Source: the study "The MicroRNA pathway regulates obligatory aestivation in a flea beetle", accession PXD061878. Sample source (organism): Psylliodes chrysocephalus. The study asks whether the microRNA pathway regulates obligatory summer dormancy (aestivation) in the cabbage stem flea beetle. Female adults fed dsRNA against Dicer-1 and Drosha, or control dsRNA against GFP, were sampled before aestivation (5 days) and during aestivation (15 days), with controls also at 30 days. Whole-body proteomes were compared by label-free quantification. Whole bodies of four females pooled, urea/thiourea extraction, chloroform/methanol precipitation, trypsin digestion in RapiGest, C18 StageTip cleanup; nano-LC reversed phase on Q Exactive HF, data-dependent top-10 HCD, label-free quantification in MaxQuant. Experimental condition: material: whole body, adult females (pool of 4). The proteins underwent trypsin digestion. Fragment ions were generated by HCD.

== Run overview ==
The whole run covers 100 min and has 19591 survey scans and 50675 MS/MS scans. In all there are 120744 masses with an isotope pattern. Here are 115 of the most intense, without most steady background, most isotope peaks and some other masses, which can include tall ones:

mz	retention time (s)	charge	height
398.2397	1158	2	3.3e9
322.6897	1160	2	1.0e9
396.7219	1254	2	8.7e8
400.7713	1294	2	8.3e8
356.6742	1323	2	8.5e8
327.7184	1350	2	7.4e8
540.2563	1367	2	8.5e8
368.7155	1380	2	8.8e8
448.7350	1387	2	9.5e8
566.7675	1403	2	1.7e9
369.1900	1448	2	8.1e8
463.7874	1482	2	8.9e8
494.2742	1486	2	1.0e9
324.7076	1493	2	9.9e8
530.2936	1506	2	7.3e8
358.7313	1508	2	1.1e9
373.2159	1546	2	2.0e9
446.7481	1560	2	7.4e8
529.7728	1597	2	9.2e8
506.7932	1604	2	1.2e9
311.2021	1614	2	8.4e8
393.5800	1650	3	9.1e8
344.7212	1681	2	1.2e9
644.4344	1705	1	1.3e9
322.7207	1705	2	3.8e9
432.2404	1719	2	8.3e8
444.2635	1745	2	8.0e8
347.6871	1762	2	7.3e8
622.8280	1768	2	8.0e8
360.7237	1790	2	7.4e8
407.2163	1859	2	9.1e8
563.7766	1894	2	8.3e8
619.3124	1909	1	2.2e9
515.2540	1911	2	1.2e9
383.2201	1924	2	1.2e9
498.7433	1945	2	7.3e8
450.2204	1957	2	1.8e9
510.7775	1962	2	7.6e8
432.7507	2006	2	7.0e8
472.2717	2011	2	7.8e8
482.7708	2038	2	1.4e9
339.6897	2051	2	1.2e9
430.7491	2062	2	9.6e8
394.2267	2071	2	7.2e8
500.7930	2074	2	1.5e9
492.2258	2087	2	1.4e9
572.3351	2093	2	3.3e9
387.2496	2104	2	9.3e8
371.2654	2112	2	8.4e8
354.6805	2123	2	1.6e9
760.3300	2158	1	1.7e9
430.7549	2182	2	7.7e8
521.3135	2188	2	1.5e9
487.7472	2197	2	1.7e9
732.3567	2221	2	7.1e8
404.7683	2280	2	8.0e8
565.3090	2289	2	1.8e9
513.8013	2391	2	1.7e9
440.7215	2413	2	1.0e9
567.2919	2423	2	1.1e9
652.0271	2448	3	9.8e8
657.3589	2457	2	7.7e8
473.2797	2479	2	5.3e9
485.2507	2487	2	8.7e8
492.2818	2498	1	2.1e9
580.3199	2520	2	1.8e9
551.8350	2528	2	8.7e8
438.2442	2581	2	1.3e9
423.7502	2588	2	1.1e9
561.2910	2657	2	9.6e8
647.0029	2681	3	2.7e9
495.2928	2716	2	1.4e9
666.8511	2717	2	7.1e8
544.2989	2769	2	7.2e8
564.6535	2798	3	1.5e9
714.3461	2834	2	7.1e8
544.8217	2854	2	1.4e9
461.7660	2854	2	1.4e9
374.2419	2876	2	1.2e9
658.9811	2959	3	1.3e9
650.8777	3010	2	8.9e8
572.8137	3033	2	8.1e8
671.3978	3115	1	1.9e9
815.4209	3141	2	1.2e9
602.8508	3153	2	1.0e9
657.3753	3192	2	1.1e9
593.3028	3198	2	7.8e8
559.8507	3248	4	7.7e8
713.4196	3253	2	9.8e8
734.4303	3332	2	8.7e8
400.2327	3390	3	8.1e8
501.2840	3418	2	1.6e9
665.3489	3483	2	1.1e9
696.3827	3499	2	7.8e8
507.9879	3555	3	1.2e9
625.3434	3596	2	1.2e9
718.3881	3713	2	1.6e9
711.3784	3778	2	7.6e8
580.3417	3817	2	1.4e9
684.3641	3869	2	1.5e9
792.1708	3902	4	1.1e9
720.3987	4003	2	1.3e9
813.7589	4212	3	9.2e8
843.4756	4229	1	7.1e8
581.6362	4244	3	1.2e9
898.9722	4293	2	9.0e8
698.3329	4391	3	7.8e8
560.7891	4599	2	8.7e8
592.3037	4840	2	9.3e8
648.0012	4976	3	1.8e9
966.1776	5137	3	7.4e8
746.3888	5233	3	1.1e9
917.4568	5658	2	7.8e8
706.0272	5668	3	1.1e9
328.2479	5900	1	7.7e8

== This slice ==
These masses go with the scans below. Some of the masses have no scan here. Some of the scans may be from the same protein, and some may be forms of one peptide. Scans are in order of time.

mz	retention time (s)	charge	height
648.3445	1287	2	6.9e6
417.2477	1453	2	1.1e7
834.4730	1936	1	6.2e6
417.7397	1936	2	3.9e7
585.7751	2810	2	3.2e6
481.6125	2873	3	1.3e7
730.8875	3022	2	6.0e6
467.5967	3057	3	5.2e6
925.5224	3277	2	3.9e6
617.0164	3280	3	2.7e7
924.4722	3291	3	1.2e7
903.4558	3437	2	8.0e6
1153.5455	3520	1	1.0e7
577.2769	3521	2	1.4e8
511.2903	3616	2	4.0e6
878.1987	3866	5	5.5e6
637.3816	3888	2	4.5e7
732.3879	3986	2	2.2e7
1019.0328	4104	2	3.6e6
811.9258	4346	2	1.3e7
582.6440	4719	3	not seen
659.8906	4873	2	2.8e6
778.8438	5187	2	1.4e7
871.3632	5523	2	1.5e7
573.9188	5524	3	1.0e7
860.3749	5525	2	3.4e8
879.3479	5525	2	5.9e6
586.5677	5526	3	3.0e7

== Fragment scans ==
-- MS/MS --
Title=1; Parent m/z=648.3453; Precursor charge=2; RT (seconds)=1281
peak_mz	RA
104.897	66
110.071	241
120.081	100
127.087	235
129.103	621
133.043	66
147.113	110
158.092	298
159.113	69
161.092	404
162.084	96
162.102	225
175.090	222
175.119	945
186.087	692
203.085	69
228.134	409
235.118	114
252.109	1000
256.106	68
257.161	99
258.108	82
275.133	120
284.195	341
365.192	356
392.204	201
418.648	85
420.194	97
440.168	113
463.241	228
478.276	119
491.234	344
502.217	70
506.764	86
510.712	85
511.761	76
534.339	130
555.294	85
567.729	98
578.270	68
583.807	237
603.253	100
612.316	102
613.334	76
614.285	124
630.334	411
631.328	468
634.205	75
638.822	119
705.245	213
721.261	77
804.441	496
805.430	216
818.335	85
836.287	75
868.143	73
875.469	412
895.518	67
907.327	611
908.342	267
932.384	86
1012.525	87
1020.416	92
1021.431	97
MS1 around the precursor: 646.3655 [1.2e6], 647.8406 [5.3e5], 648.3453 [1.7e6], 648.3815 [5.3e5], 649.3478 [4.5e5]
Fragment assignments:
175.119  y1
804.441  y7
875.469  y8
1012.525  y9
506.764  y9++
555.294  y10++
583.807  y11++
612.316  y12++
186.087  b3
420.194  b5
491.234  b6
578.270  b7
257.161  y2-NH3
158.092  a3
392.204  a5
463.241  a6
638.822  precursor-H2O++
110.071  H immonium
Likeliest peptide: AGGPHASAMQLVR isolated at M+1 [90%]
Protein: acylaminoacyl-peptidase (PSYICH_LOCUS15112, A0A9P0GGJ1)

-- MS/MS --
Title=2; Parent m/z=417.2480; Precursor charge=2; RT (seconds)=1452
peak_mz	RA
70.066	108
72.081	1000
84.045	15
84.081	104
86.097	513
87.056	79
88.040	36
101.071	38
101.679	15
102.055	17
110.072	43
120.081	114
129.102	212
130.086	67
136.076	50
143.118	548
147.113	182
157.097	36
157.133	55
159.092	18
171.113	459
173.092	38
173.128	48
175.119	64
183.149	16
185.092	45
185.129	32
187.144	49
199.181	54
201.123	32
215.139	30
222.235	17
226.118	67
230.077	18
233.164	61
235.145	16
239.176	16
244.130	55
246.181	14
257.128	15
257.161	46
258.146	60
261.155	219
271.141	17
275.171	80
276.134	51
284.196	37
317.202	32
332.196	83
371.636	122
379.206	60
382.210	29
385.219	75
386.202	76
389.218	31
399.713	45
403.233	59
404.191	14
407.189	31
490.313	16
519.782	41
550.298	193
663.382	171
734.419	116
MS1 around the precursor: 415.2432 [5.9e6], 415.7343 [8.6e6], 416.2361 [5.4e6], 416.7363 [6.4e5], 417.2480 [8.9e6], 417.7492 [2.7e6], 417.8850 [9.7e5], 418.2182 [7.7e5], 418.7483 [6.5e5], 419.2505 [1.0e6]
Fragment assignments:
147.113  y1
275.171  y2
403.233  y3
550.298  y4
663.382  y5
332.196  y5++
734.419  y6
171.113  b2
284.196  b3
129.102  y1-H2O
130.086  y1-NH3
257.161  y2-H2O
258.146  y2-NH3
385.219  y3-H2O
386.202  y3-NH3
143.118  a2
157.133  int. AL-CO
185.129  int. AL
276.134  int. FQ
389.218  int. LFQ
404.191  int. FQQ
72.081  V immonium
84.045  Q-NH3 immonium
84.081  K-NH3 immonium
86.097  L/I immonium
101.071  Q immonium
120.081  F immonium
Likeliest peptide: VALFQQK [99%]
Protein: CN hydrolase domain-containing protein (PSYICH_LOCUS4719, A0A9P0G8M2)

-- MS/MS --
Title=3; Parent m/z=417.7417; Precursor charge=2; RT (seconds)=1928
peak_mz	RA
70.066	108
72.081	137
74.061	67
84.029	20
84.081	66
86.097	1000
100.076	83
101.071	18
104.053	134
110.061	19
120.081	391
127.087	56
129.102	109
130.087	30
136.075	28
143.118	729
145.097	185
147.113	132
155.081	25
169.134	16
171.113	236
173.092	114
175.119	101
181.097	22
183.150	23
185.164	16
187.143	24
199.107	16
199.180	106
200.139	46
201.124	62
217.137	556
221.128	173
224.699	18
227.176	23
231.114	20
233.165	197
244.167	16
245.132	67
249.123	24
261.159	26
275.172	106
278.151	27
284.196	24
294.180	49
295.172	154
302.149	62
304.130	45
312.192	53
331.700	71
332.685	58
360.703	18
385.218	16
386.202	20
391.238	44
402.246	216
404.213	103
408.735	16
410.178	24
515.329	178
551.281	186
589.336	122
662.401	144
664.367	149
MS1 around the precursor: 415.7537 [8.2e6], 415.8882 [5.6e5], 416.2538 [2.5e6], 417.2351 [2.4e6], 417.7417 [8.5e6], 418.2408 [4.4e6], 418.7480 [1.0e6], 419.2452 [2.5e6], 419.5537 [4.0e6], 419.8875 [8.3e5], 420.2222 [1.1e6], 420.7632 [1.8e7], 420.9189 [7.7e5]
Compared with scan 2, the neutral mass is about 0.99 Da heavier. Shared peaks include that scan's b2, b3, y1 and y2. Moved by the same mass, divided by the ion's charge: scan 2's y3 to 404.213, y4 to 551.281, y5 to 664.367, y5++ to 332.685.
Fragment assignments:
147.113  y1
275.172  y2
404.213  y3
551.281  y4
664.367  y5
332.685  y5++
171.113  b2
284.196  b3
129.102  y1-H2O
130.087  y1-NH3
386.202  y3-H2O
143.118  a2
408.735  precursor-H2O++
233.165  int. LF-CO
261.159  int. LF
72.081  V immonium
84.081  K-NH3 immonium
86.097  L/I immonium
101.071  Q immonium
120.081  F immonium
Likeliest peptide: VALFQ[+0.9840]QK [95%]
Protein: CN hydrolase domain-containing protein (PSYICH_LOCUS4719, A0A9P0G8M2)

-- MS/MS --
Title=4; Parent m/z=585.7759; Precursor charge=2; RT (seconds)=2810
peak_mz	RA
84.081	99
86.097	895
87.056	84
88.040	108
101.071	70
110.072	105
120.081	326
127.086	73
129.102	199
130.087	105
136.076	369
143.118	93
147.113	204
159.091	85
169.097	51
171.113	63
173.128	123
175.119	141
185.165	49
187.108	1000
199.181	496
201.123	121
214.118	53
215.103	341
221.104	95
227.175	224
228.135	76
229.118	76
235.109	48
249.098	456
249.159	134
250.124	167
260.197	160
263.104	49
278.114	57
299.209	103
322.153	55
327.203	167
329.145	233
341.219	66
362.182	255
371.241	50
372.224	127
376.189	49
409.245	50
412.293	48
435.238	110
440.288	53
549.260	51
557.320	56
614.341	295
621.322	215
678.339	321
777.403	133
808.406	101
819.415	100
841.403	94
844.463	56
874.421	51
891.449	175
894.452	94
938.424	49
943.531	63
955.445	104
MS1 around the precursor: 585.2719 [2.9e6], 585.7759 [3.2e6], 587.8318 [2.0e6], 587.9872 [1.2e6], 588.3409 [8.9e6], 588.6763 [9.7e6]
Fragment assignments:
175.119  y1
322.153  y2
435.238  y3
621.322  y4
678.339  y5
841.403  y6
955.445  y7
215.103  b2
329.145  b3
371.241  y3-CH4SO
557.320  y4-CH4SO
614.341  y5-CH4SO
777.403  y6-CH4SO
891.449  y7-CH4SO
938.424  y7-NH3
88.040  a1
187.108  a2
214.118  int. VN
278.114  int. NY
86.097  L/I immonium
87.056  N immonium
136.076  Y immonium
159.091  W immonium
Likeliest peptide: DVNYGWLM[+15.9949]R isolated at M+1 [99%]
Protein: Cytochrome b (cob, A0A3G1GS70)

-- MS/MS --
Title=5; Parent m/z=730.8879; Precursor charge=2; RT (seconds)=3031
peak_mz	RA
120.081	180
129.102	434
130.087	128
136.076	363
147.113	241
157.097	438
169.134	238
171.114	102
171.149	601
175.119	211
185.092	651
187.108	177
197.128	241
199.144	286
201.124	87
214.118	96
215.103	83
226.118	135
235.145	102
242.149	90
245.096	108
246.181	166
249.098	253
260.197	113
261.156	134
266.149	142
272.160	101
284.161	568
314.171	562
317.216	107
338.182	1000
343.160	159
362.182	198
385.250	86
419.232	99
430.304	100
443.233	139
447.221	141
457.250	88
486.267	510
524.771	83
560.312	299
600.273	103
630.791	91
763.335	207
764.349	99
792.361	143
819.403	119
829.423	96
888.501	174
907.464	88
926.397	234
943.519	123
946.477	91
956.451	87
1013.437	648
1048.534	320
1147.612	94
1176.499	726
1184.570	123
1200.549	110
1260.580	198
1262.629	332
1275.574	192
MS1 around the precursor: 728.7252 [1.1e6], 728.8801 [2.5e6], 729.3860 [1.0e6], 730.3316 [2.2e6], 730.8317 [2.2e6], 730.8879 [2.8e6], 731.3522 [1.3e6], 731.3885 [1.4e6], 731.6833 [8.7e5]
Fragment assignments:
147.113  y1
246.181  y2
317.216  y3
430.304  y4
888.501  y8
1048.534  y9
524.771  y9++
1147.612  y10
1262.629  y11
199.144  b2
314.171  b3
129.102  y1-H2O
130.087  y1-NH3
171.149  a2
Likeliest peptide: VVDVC[+57.0215]EDTLLAVK [99%]
Protein: acylaminoacyl-peptidase (PSYICH_LOCUS15112, A0A9P0GGJ1)
Likely interfering peptide: SPVYSYYFDYR, charge 2, m/z 730.33; its peaks: y1 175.119, b2 185.092, b3 284.161, y2 338.182, b4 447.221, y5 763.335, y7 1013.437, y8 1176.499, y9 1275.574

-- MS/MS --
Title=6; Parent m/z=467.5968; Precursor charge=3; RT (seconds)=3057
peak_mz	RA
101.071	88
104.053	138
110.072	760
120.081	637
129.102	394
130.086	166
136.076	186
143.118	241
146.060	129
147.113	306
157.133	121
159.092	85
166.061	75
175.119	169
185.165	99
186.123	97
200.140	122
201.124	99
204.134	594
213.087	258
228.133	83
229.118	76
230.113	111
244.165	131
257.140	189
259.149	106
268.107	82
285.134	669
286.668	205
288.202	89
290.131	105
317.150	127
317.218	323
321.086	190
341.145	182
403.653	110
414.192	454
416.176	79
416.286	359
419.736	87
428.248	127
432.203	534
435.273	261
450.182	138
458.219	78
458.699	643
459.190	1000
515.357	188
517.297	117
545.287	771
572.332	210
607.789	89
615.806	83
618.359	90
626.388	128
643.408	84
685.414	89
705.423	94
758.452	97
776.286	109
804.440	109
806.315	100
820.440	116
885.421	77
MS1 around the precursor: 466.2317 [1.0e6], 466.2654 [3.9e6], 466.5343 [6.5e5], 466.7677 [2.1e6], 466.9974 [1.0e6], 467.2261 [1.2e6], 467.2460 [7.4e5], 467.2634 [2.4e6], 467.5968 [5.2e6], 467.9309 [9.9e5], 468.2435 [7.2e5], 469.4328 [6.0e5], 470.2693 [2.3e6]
Fragment assignments:
147.113  y1
204.134  y2
317.218  y3
416.286  y4
515.357  y5
643.408  y6
428.248  y8++
285.134  b2
432.203  b3
545.287  b4
885.421  b7
129.102  y1-H2O
130.086  y1-NH3
186.123  y2-H2O
626.388  y6-NH3
419.736  y8-NH3++
414.192  b3-H2O
257.140  a2
200.140  int. QV-CO
213.087  int. PD
228.133  int. QV
341.145  int. PDQ
101.071  Q immonium
110.072  H immonium
120.081  F immonium
Likeliest peptide: HFFIPDQVVIGK isolated at M+1 [99%]
Protein: acylaminoacyl-peptidase (PSYICH_LOCUS15112, A0A9P0GGJ1)

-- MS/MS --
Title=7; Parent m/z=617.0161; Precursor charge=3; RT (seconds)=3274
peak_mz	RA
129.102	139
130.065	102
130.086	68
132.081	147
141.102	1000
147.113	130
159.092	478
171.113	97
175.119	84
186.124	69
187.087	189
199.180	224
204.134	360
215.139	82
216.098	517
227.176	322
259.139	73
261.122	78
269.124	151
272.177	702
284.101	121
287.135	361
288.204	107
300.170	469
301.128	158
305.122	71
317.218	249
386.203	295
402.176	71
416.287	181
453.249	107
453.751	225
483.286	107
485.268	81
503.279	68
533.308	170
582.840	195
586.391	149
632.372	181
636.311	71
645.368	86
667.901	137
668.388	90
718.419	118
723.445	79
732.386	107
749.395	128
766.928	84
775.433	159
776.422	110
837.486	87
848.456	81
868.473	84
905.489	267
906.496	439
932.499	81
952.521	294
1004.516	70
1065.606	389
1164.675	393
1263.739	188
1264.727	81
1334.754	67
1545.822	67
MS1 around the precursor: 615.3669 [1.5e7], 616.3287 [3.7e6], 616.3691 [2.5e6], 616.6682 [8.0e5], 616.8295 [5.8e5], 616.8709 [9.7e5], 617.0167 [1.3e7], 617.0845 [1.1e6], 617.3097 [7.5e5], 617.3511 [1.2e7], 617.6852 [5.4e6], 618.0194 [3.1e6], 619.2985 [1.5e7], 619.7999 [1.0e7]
Fragment assignments:
147.113  y1
204.134  y2
317.218  y3
416.287  y4
586.391  y6
723.445  y7
837.486  y8
952.521  y9
1065.606  y10
533.308  y10++
1164.675  y11
582.840  y11++
1263.739  y12
632.372  y12++
667.901  y13++
718.419  y14++
775.433  y15++
868.473  y16++
300.170  b2
129.102  y1-H2O
130.086  y1-NH3
186.124  y2-H2O
272.177  a2
171.113  int. AV
216.098  int. NT
269.124  int. NTA-H2O
287.135  int. NTA
301.128  int. WN
386.203  int. NTAV
402.176  int. WNT
159.092  W immonium
Likeliest peptide: IWNTAVVIDNHGIVLGK [99%]
Protein: CN hydrolase domain-containing protein (PSYICH_LOCUS4719, A0A9P0G8M2)

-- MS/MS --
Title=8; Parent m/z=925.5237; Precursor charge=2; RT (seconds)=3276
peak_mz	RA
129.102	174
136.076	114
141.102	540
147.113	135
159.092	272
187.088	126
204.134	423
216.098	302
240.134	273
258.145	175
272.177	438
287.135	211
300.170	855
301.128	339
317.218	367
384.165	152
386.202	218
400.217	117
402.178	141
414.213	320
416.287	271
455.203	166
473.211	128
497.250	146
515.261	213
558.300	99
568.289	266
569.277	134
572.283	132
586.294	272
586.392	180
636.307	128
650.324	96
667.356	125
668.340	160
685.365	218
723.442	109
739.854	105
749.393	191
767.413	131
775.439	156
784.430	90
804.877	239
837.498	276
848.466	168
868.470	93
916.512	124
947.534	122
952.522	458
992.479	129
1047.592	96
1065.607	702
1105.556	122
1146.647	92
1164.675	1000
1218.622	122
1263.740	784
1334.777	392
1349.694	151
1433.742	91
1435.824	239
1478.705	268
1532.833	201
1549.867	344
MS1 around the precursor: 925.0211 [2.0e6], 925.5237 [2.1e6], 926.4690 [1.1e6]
Fragment assignments:
147.113  y1
204.134  y2
317.218  y3
416.287  y4
586.392  y6
837.498  y8
952.522  y9
1065.607  y10
1164.675  y11
1263.740  y12
1334.777  y13
1435.824  y14
1549.867  y15
775.439  y15++
868.470  y16++
300.170  b2
414.213  b3
515.261  b4
586.294  b5
685.365  b6
784.430  b7
1433.742  b13
1532.833  b14
129.102  y1-H2O
1047.592  y10-H2O
497.250  b4-H2O
568.289  b5-H2O
569.277  b5-NH3
667.356  b6-H2O
668.340  b6-NH3
767.413  b7-NH3
272.177  a2
558.300  a5
916.512  precursor-NH3++
216.098  int. NT
287.135  int. NTA
301.128  int. WN
384.165  int. WNT-H2O
386.202  int. NTAV
402.178  int. WNT
473.211  int. WNTA
159.092  W immonium
Likeliest peptide: IWNTAVVIDNHGIVLGK isolated at M+1 [99%]
Protein: CN hydrolase domain-containing protein (PSYICH_LOCUS4719, A0A9P0G8M2)

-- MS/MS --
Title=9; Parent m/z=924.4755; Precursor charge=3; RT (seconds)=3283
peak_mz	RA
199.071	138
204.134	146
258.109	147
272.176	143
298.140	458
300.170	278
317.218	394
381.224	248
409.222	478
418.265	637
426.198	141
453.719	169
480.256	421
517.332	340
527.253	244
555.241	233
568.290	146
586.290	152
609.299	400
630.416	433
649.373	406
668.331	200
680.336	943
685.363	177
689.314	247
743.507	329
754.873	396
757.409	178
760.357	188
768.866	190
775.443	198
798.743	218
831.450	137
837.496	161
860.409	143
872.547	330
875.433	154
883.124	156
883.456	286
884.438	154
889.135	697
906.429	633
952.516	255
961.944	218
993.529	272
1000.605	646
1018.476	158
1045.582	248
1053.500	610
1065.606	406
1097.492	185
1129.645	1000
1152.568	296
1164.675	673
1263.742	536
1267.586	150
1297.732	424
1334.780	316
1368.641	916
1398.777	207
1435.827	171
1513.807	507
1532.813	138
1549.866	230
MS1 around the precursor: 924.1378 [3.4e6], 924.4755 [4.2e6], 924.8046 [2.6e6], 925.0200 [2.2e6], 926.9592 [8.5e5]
Fragment assignments:
204.134  y2
317.218  y3
837.496  y8
952.516  y9
1065.606  y10
1164.675  y11
1263.742  y12
1334.780  y13
1435.827  y14
1549.866  y15
775.443  y15++
Likeliest peptide: DENFEERIWNTAVVIDNHGIVLGK isolated at M+3 [90%]
Protein: CN hydrolase domain-containing protein (PSYICH_LOCUS4719, A0A9P0G8M2)

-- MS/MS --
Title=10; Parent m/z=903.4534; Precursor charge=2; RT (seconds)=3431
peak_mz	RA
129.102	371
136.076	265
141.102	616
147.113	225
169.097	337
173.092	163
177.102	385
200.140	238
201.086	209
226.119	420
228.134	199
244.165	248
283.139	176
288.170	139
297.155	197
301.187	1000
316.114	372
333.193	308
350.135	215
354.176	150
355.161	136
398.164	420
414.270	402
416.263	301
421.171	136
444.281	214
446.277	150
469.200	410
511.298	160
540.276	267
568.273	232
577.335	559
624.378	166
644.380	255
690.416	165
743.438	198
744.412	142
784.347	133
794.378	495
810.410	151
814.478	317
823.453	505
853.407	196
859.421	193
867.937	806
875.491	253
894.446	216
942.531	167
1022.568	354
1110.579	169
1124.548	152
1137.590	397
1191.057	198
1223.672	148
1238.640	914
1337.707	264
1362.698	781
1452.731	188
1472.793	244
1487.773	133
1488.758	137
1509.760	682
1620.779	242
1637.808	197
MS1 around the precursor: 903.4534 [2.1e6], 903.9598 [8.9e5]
Fragment assignments:
147.113  y1
244.165  y2
301.187  y3
414.270  y4
577.335  y5
690.416  y6
875.491  y8
1022.568  y9
1137.590  y10
1238.640  y11
1337.707  y12
1452.731  y13
1509.760  y14
1637.808  y15
867.937  y16++
169.097  b2
297.155  b3
354.176  b4
469.200  b5
568.273  b6
784.347  b8
129.102  y1-H2O
1620.779  y15-NH3
810.410  y15-H2O++
859.421  y16-NH3++
141.102  a2
540.276  a6
894.446  precursor-H2O++
226.119  int. PQ
283.139  int. PQG
398.164  int. PQGD
136.076  Y immonium
Likeliest peptide: APQGDVTDFNAIYIGPK [99%]
Protein: acylaminoacyl-peptidase (PSYICH_LOCUS15112, A0A9P0GGJ1)

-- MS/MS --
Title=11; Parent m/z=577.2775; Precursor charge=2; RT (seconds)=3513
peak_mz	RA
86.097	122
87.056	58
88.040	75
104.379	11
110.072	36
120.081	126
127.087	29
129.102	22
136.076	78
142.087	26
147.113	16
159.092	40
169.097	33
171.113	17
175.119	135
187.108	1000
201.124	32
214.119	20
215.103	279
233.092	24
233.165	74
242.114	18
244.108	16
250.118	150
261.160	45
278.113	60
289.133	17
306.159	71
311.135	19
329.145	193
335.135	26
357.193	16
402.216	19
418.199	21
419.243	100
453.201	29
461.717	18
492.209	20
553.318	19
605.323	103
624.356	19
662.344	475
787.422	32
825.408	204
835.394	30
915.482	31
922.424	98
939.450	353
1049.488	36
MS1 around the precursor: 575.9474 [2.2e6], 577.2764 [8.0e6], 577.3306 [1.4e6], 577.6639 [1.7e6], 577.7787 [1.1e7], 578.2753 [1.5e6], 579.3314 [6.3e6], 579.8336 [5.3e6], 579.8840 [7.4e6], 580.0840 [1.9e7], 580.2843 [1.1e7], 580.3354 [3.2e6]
Fragment assignments:
175.119  y1
306.159  y2
419.243  y3
605.323  y4
662.344  y5
825.408  y6
939.450  y7
215.103  b2
329.145  b3
492.209  b4
289.133  y2-NH3
402.216  y3-NH3
922.424  y7-NH3
461.717  y7-NH3++
311.135  b3-H2O
88.040  a1
187.108  a2
214.119  int. VN
244.108  int. GW
250.118  int. NY-CO
278.113  int. NY
335.135  int. NYG
357.193  int. GWL
86.097  L/I immonium
87.056  N immonium
136.076  Y immonium
159.092  W immonium
Likeliest peptide: DVNYGWLMR [99%]
Protein: Cytochrome b (cob, A0A3G1GS70)
Likely interfering peptide: LFVALTGIQYAGAHLR, charge 3, m/z 577.33; its peaks: b2 261.160, y5 553.318, y6 624.356, y7 787.422, y8 915.482

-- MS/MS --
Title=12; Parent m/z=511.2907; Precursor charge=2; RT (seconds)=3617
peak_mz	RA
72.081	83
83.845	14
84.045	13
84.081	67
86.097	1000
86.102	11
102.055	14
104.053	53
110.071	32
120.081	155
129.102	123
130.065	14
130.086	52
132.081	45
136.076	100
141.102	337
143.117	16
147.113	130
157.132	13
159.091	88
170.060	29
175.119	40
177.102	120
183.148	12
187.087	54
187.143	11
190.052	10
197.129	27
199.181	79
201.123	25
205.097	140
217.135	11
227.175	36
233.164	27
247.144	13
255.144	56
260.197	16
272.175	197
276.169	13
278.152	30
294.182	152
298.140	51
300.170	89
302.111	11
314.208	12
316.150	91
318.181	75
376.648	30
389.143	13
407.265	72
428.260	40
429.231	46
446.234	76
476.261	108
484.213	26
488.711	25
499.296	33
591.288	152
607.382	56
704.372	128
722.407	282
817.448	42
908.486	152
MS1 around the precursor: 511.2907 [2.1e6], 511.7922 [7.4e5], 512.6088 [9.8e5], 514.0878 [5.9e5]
Fragment assignments:
147.113  y1
294.182  y2
407.265  y3
607.382  y5
722.407  y6
908.486  y7
300.170  b2
129.102  y1-H2O
130.086  y1-NH3
276.169  y2-H2O
446.234  y7-NH3++
484.213  b4-H2O
272.175  a2
199.181  int. II-CO
201.123  int. SI
227.175  int. II
298.140  int. DSI-H2O
302.111  int. WD
314.208  int. SII
316.150  int. DSI
389.143  int. WDS
429.231  int. DSII
84.081  K-NH3 immonium
86.097  L/I immonium
120.081  F immonium
159.091  W immonium
Likeliest peptide: IWDSIIFK [99%]
Protein: Cytochrome b (cob, A0A3G1GS70)

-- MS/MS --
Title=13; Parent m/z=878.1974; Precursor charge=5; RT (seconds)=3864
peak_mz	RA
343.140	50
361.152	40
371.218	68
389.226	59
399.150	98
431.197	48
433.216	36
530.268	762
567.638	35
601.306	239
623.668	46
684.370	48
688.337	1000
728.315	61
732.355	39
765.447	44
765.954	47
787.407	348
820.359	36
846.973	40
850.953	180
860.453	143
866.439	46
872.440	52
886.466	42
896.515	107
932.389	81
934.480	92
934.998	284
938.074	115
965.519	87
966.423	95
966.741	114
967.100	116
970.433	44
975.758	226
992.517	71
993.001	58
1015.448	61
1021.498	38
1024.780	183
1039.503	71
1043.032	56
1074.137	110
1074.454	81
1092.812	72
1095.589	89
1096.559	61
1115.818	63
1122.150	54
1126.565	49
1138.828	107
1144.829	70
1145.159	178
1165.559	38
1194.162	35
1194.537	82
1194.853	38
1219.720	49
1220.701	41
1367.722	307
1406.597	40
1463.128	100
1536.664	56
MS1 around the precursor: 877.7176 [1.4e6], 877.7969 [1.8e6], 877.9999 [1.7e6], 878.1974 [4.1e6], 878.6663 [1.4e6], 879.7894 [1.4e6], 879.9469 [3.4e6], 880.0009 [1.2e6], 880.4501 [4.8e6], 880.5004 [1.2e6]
Fragment assignments:
433.216  y4
530.268  y5
601.306  y6
688.337  y7
787.407  y8
934.480  y9
1021.498  y10
1165.559  y12
431.197  b4
1406.597  b24++
938.074  b24+++
1463.128  b25++
975.758  b25+++
1536.664  b26++
1024.780  b26+++
1092.812  b28+++
Likeliest peptide: IGMEIYEHEYEDEQGNLVHHEDSGLFFGSSFVSAPNGSR isolated at M+3 [90%]
Protein: CN hydrolase domain-containing protein (PSYICH_LOCUS4719, A0A9P0G8M2)

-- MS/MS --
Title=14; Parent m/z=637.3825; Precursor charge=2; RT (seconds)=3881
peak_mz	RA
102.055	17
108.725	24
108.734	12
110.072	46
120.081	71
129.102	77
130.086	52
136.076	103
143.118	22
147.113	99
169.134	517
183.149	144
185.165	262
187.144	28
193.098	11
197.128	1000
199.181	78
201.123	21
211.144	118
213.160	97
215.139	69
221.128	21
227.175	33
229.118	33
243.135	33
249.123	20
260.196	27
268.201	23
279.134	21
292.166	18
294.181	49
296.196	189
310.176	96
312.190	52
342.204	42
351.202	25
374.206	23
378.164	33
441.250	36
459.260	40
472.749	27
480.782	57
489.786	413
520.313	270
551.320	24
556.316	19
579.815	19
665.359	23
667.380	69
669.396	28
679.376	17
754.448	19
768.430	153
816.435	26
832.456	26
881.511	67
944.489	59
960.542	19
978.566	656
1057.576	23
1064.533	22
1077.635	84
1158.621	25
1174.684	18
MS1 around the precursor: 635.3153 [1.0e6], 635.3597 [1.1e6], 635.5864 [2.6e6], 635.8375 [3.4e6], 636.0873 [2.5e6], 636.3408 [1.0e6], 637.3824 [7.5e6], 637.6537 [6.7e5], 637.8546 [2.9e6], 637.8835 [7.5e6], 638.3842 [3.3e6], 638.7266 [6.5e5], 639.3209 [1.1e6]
Fragment assignments:
147.113  y1
310.176  y2
520.313  y4
667.380  y5
768.430  y6
881.511  y7
978.566  y8
489.786  y8++
1077.635  y9
1174.684  y10
197.128  b2
296.196  b3
754.448  b7
129.102  y1-H2O
130.086  y1-NH3
292.166  y2-H2O
480.782  y8-H2O++
169.134  a2
268.201  a3
183.149  int. PL-CO
187.144  int. LT-CO
211.144  int. PL
215.139  int. LT
221.128  int. TF-CO
249.123  int. TF
312.190  int. PLT
374.206  int. PIY
459.260  int. PLTF
556.316  int. PLTFP
669.396  int. PLTFPI
120.081  F immonium
136.076  Y immonium
Likeliest peptide: VPVPLTFPIYK [99%]
Protein: CN hydrolase domain-containing protein (PSYICH_LOCUS4719, A0A9P0G8M2)
Likely interfering peptide: LVEIVGSHDLGVGITLGAHQSIGFK, charge 4, m/z 637.60; its peaks: b2 213.160, y2 294.181, b3 342.204, y3 351.202, y5 551.320, y6 679.376, y7 816.435, y9 944.489, y10 1057.576, y11 1158.621

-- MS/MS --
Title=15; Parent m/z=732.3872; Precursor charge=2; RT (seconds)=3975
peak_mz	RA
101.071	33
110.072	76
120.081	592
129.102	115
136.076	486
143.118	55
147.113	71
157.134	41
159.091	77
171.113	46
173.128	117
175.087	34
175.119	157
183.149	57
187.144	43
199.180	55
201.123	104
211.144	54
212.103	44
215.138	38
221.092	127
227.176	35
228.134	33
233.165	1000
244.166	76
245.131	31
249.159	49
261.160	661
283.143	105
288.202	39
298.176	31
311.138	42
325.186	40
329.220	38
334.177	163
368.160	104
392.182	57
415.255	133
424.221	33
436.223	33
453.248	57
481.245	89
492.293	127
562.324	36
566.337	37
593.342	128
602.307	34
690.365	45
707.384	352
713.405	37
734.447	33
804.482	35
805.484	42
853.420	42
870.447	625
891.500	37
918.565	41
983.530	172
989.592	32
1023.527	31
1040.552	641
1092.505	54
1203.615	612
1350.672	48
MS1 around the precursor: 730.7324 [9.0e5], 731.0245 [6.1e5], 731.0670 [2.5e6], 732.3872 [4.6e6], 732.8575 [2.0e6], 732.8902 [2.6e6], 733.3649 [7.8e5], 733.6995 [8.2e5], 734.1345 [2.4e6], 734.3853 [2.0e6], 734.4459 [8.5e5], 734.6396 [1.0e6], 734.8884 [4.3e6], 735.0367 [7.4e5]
Fragment assignments:
175.119  y1
288.202  y2
492.293  y4
593.342  y5
707.384  y6
870.447  y7
983.530  y8
1040.552  y9
1203.615  y10
602.307  y10++
1350.672  y11
261.160  b2
424.221  b3
481.245  b4
1023.527  y9-NH3
853.420  b7-H2O
233.165  a2
453.248  a4
143.118  int. GL-CO
171.113  int. GL
221.092  int. YG
283.143  int. FY-CO
311.138  int. FY
334.177  int. YGL
368.160  int. FYG
120.081  F immonium
136.076  Y immonium
Likeliest peptide: LFYGLYNTGFIR [99%]
Protein: acylaminoacyl-peptidase (PSYICH_LOCUS15112, A0A9P0GGJ1)

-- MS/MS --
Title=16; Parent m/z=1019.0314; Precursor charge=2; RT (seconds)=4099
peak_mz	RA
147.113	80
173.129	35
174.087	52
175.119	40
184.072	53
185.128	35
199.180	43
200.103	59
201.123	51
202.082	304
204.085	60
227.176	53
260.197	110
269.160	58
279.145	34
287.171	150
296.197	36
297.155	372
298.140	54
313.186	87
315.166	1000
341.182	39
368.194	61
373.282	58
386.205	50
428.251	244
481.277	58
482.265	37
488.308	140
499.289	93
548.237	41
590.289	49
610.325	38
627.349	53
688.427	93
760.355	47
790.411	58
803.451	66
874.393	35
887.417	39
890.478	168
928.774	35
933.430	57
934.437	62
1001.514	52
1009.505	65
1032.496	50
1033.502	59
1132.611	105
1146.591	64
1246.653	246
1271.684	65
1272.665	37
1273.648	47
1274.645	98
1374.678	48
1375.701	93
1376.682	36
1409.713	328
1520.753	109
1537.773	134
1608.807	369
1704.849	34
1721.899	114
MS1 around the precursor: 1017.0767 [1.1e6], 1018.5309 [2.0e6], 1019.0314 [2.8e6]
Fragment assignments:
147.113  y1
260.197  y2
373.282  y3
488.308  y4
688.427  y6
803.451  y7
890.478  y8
1132.611  y10
1246.653  y11
1409.713  y12
1537.773  y13
1608.807  y14
1721.899  y15
202.082  b2
315.166  b3
428.251  b4
499.289  b5
627.349  b6
790.411  b7
1146.591  b10
1001.514  y9-H2O
1520.753  y13-NH3
184.072  b2-H2O
297.155  b3-H2O
298.140  b3-NH3
481.277  b5-H2O
482.265  b5-NH3
610.325  b6-NH3
887.417  b8-NH3
174.087  a2
287.171  a3
173.129  int. SI-CO
185.128  int. IA
199.180  int. II-CO
200.103  int. AQ
201.123  int. SI
227.176  int. II
313.186  int. IAQ
Likeliest peptide: NSIIAQYNIESDTVDILK isolated at M+1 [99%]
Protein: acylaminoacyl-peptidase (PSYICH_LOCUS15112, A0A9P0GGJ1)

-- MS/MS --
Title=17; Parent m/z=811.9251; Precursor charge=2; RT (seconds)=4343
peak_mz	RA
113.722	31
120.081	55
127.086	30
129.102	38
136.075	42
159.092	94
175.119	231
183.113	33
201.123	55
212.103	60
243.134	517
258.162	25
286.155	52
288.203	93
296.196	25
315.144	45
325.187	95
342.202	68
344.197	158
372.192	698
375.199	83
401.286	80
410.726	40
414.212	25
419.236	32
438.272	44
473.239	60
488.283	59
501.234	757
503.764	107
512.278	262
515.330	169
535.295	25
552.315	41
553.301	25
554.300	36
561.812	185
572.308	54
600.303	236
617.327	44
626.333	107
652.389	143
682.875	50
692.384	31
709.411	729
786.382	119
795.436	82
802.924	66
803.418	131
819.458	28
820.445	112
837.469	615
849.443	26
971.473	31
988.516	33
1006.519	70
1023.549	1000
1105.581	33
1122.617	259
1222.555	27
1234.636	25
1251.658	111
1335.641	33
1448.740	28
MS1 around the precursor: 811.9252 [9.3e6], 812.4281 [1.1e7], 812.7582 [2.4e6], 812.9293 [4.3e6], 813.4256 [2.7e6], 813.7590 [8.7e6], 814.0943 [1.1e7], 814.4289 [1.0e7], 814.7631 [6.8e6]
Fragment assignments:
175.119  y1
288.203  y2
401.286  y3
515.330  y4
652.389  y5
709.411  y6
837.469  y7
419.236  y7++
1023.549  y8
512.278  y8++
1122.617  y9
561.812  y9++
1251.658  y10
626.333  y10++
682.875  y11++
372.192  b3
501.234  b4
600.303  b5
786.382  b6
1222.555  b10
1335.641  b11
1448.740  b12
692.384  y6-NH3
820.445  y7-NH3
410.726  y7-NH3++
1006.519  y8-NH3
503.764  y8-NH3++
1105.581  y9-NH3
553.301  y9-NH3++
1234.636  y10-NH3
617.327  y10-H2O++
344.197  a3
473.239  a4
572.308  a5
802.924  precursor-H2O++
803.418  precursor-NH3++
243.134  int. LE
258.162  int. VW-CO
286.155  int. VW
315.144  int. WQ
342.202  int. LEV
414.212  int. VWQ
120.081  F immonium
159.092  W immonium
Likeliest peptide: [-17.0265]-QFLEVWQGHNLIR [99%]
Protein: acylaminoacyl-peptidase (PSYICH_LOCUS15112, A0A9P0GGJ1)

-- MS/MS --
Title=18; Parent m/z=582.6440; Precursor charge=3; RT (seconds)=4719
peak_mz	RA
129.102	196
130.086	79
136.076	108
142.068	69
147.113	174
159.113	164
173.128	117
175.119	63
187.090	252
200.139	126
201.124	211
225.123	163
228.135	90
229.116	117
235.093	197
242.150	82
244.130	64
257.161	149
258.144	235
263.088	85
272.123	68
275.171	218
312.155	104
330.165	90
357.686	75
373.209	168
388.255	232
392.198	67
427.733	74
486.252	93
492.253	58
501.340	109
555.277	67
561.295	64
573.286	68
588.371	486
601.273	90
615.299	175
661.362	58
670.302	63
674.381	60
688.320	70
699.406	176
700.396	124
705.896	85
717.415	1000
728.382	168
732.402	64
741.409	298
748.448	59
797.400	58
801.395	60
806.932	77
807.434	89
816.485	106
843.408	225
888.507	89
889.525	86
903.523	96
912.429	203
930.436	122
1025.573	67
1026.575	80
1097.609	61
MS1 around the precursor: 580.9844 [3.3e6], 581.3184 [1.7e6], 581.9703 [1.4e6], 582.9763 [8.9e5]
Fragment assignments:
147.113  y1
275.171  y2
388.255  y3
501.340  y4
588.371  y5
717.415  y6
816.485  y7
903.523  y8
486.252  b4
615.299  b5
728.382  b6
843.408  b7
930.436  b8
129.102  y1-H2O
130.086  y1-NH3
257.161  y2-H2O
258.144  y2-NH3
699.406  y6-H2O
225.123  b2-H2O
912.429  b8-H2O
330.165  a3
173.128  int. SL-CO
201.124  int. SL
229.116  int. LD
242.150  int. LQ
244.130  int. DK
Likeliest peptide: [+42.0106]-SLDKELDSVESLLQK [99%]
Protein: CN hydrolase domain-containing protein (PSYICH_LOCUS4719, A0A9P0G8M2)

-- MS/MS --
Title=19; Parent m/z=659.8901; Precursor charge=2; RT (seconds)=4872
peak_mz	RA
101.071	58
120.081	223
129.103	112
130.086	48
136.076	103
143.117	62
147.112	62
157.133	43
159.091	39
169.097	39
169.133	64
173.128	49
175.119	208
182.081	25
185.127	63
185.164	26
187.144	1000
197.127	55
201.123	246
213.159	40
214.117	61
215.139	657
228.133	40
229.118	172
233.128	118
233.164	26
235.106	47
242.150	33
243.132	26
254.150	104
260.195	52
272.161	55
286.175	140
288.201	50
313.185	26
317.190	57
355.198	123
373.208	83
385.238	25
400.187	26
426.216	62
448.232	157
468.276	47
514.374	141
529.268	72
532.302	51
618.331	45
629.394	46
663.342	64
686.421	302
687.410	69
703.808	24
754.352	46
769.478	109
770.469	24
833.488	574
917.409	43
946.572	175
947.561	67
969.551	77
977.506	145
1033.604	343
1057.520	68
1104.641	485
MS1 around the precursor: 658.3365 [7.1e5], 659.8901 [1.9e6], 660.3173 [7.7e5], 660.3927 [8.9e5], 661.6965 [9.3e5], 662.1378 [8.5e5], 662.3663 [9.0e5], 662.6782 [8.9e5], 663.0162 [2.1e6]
Fragment assignments:
175.119  y1
288.201  y2
514.374  y4
629.394  y5
686.421  y6
833.488  y7
946.572  y8
1033.604  y9
1104.641  y10
215.139  b2
286.175  b3
373.208  b4
197.127  b2-H2O
355.198  b4-H2O
187.144  a2
157.133  int. LA-CO
173.128  int. SL-CO
185.127  int. LA
201.123  int. SL
229.118  int. DI
254.150  int. LAS-H2O
272.161  int. LAS
120.081  F immonium
Likeliest peptide: TLASLFGDILLR [99%]
Protein: Rho-GAP domain-containing protein (PSYICH_LOCUS15091, A0A9P0DDY1)

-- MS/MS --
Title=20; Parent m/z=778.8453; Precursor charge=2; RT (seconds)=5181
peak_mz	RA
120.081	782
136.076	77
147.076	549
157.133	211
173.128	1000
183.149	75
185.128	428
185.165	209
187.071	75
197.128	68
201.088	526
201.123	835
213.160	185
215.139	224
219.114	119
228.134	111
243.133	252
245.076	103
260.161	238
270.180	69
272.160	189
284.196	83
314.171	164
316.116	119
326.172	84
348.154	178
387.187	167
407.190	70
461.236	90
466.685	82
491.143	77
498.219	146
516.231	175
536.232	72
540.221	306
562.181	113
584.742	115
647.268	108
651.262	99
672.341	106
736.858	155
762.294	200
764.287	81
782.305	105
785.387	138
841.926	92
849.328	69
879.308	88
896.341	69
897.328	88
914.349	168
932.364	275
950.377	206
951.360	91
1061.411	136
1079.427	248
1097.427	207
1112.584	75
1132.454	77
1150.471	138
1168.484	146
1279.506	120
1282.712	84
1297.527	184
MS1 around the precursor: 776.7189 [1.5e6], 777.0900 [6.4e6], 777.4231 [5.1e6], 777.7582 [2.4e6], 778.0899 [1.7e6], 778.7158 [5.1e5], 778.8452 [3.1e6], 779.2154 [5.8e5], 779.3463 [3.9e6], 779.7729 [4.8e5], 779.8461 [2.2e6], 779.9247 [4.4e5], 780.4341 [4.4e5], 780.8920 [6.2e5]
Fragment assignments:
147.076  y2
260.161  y3
201.123  b2
272.160  b3
387.187  b4
516.231  b5
647.268  b6
762.294  b7
849.328  b8
950.377  b9
1168.484  b11
1297.527  b12
498.219  b5-H2O
932.364  b9-H2O
1079.427  b10-H2O
1150.471  b11-H2O
1279.506  b12-H2O
173.128  a2
157.133  int. LA-CO
185.128  int. LA
187.071  int. AD
201.088  int. AE
215.139  int. EL-CO
219.114  int. FA
243.133  int. EL
245.076  int. DE
314.171  int. AEL
316.116  int. ADE
348.154  int. FAE
407.190  int. STFA
461.236  int. FAEL
491.143  int. DEMD
120.081  F immonium
Likeliest peptide: SLADEMDSTFAELAG [99%]
Protein: Tropomyosin (PSYICH_LOCUS13360, A0A9P0GL25)

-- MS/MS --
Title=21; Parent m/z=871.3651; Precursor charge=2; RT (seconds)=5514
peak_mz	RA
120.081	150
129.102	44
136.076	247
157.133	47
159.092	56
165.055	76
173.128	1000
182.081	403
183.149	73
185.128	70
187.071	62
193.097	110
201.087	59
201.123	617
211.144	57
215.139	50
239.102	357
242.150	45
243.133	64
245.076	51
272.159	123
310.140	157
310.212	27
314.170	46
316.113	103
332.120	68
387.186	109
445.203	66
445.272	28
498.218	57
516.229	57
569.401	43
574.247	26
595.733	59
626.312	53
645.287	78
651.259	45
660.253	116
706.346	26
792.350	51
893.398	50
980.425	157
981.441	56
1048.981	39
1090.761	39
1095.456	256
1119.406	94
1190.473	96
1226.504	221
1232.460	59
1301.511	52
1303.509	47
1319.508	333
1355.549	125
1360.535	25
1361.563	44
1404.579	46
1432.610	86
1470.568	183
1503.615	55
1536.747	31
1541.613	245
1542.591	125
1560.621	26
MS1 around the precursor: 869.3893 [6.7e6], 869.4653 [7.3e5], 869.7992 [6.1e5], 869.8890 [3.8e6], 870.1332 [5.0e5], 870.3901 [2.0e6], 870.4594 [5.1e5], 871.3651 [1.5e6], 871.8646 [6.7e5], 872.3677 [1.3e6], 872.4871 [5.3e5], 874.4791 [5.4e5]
Compared with scan 20, the neutral mass is about 185.04 Da heavier. The peaks in common include that scan's b2, b3, b4 and b5.
Fragment assignments:
182.081  y1
239.102  y2
310.140  y3
574.247  y5
645.287  y6
792.350  y7
893.398  y8
980.425  y9
1095.456  y10
1226.504  y11
1355.549  y12
1470.568  y13
1541.613  y14
201.123  b2
272.159  b3
387.186  b4
516.229  b5
1319.508  b12
1432.610  b13
1503.615  b14
1560.621  b15
498.218  b5-H2O
1301.511  b12-H2O
173.128  a2
157.133  int. LA-CO
185.128  int. LA
187.071  int. AD
242.150  int. LAG
245.076  int. DE
316.113  int. ADE
120.081  F immonium
136.076  Y immonium
Likeliest peptide: SLADEMDSTFAELAGY with a sodium ion in place of a proton (+21.982 Da) (unlocalised) [90%]
Protein: Tropomyosin (PSYICH_LOCUS13360, A0A9P0GL25)

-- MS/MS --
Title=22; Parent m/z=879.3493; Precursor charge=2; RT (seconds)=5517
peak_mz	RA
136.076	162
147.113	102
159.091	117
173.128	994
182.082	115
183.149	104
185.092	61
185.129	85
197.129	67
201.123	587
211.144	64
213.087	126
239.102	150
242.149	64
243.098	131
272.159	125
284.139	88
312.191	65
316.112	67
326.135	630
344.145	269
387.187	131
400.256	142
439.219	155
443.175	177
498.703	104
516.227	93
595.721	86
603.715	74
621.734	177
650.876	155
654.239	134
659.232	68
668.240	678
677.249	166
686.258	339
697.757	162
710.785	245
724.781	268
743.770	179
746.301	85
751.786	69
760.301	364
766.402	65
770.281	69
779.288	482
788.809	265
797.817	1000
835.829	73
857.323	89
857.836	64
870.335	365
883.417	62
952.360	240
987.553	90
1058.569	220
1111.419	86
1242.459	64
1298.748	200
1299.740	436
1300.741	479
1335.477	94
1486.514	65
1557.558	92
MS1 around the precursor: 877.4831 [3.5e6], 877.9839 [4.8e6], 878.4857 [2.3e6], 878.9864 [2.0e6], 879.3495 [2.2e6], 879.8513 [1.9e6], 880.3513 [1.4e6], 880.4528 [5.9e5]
Against scan 21, the neutral mass is about 15.97 Da heavier. Recurring here: that scan's b2, b3, b4, b5, y1 and y2. Shifted by that mass: that scan's b12 to 1335.477, y10 to 1111.419, y11 to 1242.459, y13 to 1486.514, y14 to 1557.558.
Fragment assignments:
182.082  y1
239.102  y2
1111.419  y10
1242.459  y11
1486.514  y13
1557.558  y14
201.123  b2
272.159  b3
387.187  b4
516.227  b5
1335.477  b12
173.128  a2
870.335  precursor-H2O++
242.149  int. LAG
316.112  int. ADE
136.076  Y immonium
Likeliest peptide: SLADEMDSTFAELAGY with a calcium ion in place of two protons (+37.947 Da) (unlocalised) [90%]
Protein: Tropomyosin (PSYICH_LOCUS13360, A0A9P0GL25)

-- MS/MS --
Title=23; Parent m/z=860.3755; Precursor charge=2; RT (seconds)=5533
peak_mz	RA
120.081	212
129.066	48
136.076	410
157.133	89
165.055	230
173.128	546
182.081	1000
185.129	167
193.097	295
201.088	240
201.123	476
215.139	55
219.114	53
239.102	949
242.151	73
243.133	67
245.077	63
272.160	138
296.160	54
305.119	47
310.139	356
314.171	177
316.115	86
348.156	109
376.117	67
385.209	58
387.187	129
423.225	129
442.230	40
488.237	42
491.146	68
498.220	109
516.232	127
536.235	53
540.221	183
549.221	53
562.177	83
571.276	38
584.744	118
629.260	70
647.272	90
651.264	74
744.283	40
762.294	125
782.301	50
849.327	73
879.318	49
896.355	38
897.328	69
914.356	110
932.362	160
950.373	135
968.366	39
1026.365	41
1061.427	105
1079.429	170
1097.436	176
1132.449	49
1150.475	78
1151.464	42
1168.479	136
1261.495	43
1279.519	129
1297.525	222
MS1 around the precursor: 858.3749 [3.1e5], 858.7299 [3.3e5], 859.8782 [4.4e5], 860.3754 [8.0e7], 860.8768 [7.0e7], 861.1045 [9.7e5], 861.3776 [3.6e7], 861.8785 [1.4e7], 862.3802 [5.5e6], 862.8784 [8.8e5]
Against scan 21, the neutral mass is about 21.98 Da lighter. Shared peaks include that scan's b2, b3, b4, b5, y1, y2 and y3. Shifted by that mass: scan 21's b12 to 1297.525.
Fragment assignments:
182.081  y1
239.102  y2
310.139  y3
423.225  y4
201.123  b2
272.160  b3
387.187  b4
516.232  b5
647.272  b6
762.294  b7
849.327  b8
950.373  b9
1097.436  b10
1168.479  b11
1297.525  b12
498.220  b5-H2O
629.260  b6-H2O
744.283  b7-H2O
932.362  b9-H2O
1079.429  b10-H2O
1150.475  b11-H2O
1279.519  b12-H2O
173.128  a2
488.237  a5
129.066  int. AG
157.133  int. LA-CO
185.129  int. LA
201.088  int. AE
215.139  int. EL-CO
219.114  int. FA
242.151  int. LAG
243.133  int. EL
245.077  int. DE
296.160  int. AEL-H2O
314.171  int. AEL
316.115  int. ADE
348.156  int. FAE
376.117  int. DEM
385.209  int. AELA
491.146  int. DEMD
120.081  F immonium
136.076  Y immonium
Likeliest peptide: SLADEMDSTFAELAGY [99%]
Protein: Tropomyosin (PSYICH_LOCUS13360, A0A9P0GL25)

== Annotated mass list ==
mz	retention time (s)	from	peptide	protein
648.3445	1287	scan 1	AGGPHASAMQLVR isolated at M+1	acylaminoacyl-peptidase (A0A9P0GGJ1)
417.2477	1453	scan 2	VALFQQK	CN hydrolase domain-containing protein (A0A9P0G8M2)
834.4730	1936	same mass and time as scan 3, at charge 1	VALFQ[+0.9840]QK	CN hydrolase domain-containing protein (A0A9P0G8M2)
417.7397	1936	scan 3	VALFQ[+0.9840]QK	CN hydrolase domain-containing protein (A0A9P0G8M2)
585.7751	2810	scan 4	DVNYGWLM[+15.9949]R isolated at M+1	cob
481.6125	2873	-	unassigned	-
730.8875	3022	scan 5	VVDVC[+57.0215]EDTLLAVK	acylaminoacyl-peptidase (A0A9P0GGJ1)
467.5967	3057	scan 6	HFFIPDQVVIGK isolated at M+1	acylaminoacyl-peptidase (A0A9P0GGJ1)
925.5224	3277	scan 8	IWNTAVVIDNHGIVLGK isolated at M+1	CN hydrolase domain-containing protein (A0A9P0G8M2)
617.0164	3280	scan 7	IWNTAVVIDNHGIVLGK	CN hydrolase domain-containing protein (A0A9P0G8M2)
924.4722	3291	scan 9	DENFEERIWNTAVVIDNHGIVLGK isolated at M+3	CN hydrolase domain-containing protein (A0A9P0G8M2)
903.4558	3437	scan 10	APQGDVTDFNAIYIGPK	acylaminoacyl-peptidase (A0A9P0GGJ1)
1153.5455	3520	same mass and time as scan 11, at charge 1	DVNYGWLMR	cob
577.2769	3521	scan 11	DVNYGWLMR	cob
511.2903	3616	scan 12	IWDSIIFK	cob
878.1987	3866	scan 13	IGMEIYEHEYEDEQGNLVHHEDSGLFFGSSFVSAPNGSR isolated at M+3	CN hydrolase domain-containing protein (A0A9P0G8M2)
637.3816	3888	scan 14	VPVPLTFPIYK	CN hydrolase domain-containing protein (A0A9P0G8M2)
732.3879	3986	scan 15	LFYGLYNTGFIR	acylaminoacyl-peptidase (A0A9P0GGJ1)
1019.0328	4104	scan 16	NSIIAQYNIESDTVDILK isolated at M+1	acylaminoacyl-peptidase (A0A9P0GGJ1)
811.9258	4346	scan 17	[-17.0265]-QFLEVWQGHNLIR	acylaminoacyl-peptidase (A0A9P0GGJ1)
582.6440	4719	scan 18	[+42.0106]-SLDKELDSVESLLQK	CN hydrolase domain-containing protein (A0A9P0G8M2)
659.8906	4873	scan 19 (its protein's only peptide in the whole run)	TLASLFGDILLR	Rho-GAP domain-containing protein (A0A9P0DDY1) (rests on one peptide)
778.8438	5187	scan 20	SLADEMDSTFAELAG	Tropomyosin (A0A9P0GL25)
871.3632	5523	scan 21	SLADEMDSTFAELAGY with a sodium ion in place of a proton (+21.982 Da); the site is not settled	Tropomyosin (A0A9P0GL25)
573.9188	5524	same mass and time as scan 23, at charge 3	SLADEMDSTFAELAGY	Tropomyosin (A0A9P0GL25)
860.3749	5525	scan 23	SLADEMDSTFAELAGY	Tropomyosin (A0A9P0GL25)
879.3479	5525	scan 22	SLADEMDSTFAELAGY with a calcium ion in place of two protons (+37.947 Da); the site is not settled	Tropomyosin (A0A9P0GL25)
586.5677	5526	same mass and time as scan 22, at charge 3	SLADEMDSTFAELAGY with a calcium ion in place of two protons (+37.947 Da); the site is not settled	Tropomyosin (A0A9P0GL25)

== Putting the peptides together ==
- Scans 1, 5, 6, 10, 15, 16 and 17: 7 peptides of acylaminoacyl-peptidase (PSYICH_LOCUS15112, A0A9P0GGJ1). These scans cover residues 94-106, 191-208, 290-302, 331-342, 385-397, 399-410 and 446-462 of its 703 residues.
- Scans 2, 3, 7, 8, 9, 13, 14 and 18: 6 peptides of CN hydrolase domain-containing protein (PSYICH_LOCUS4719, A0A9P0G8M2). These scans cover residues 2-16, 74-91, 170-193 and 289-327 of its 392 residues.
- Scans 4, 11 and 12: 2 peptides of Cytochrome b (cob, A0A3G1GS70). These scans cover residues 69-77 and 368-375 of its 375 residues.
- Scans 20, 21, 22 and 23: 2 peptides of Tropomyosin (PSYICH_LOCUS13360, A0A9P0GL25). These scans cover residues 269-284 of its 284 residues.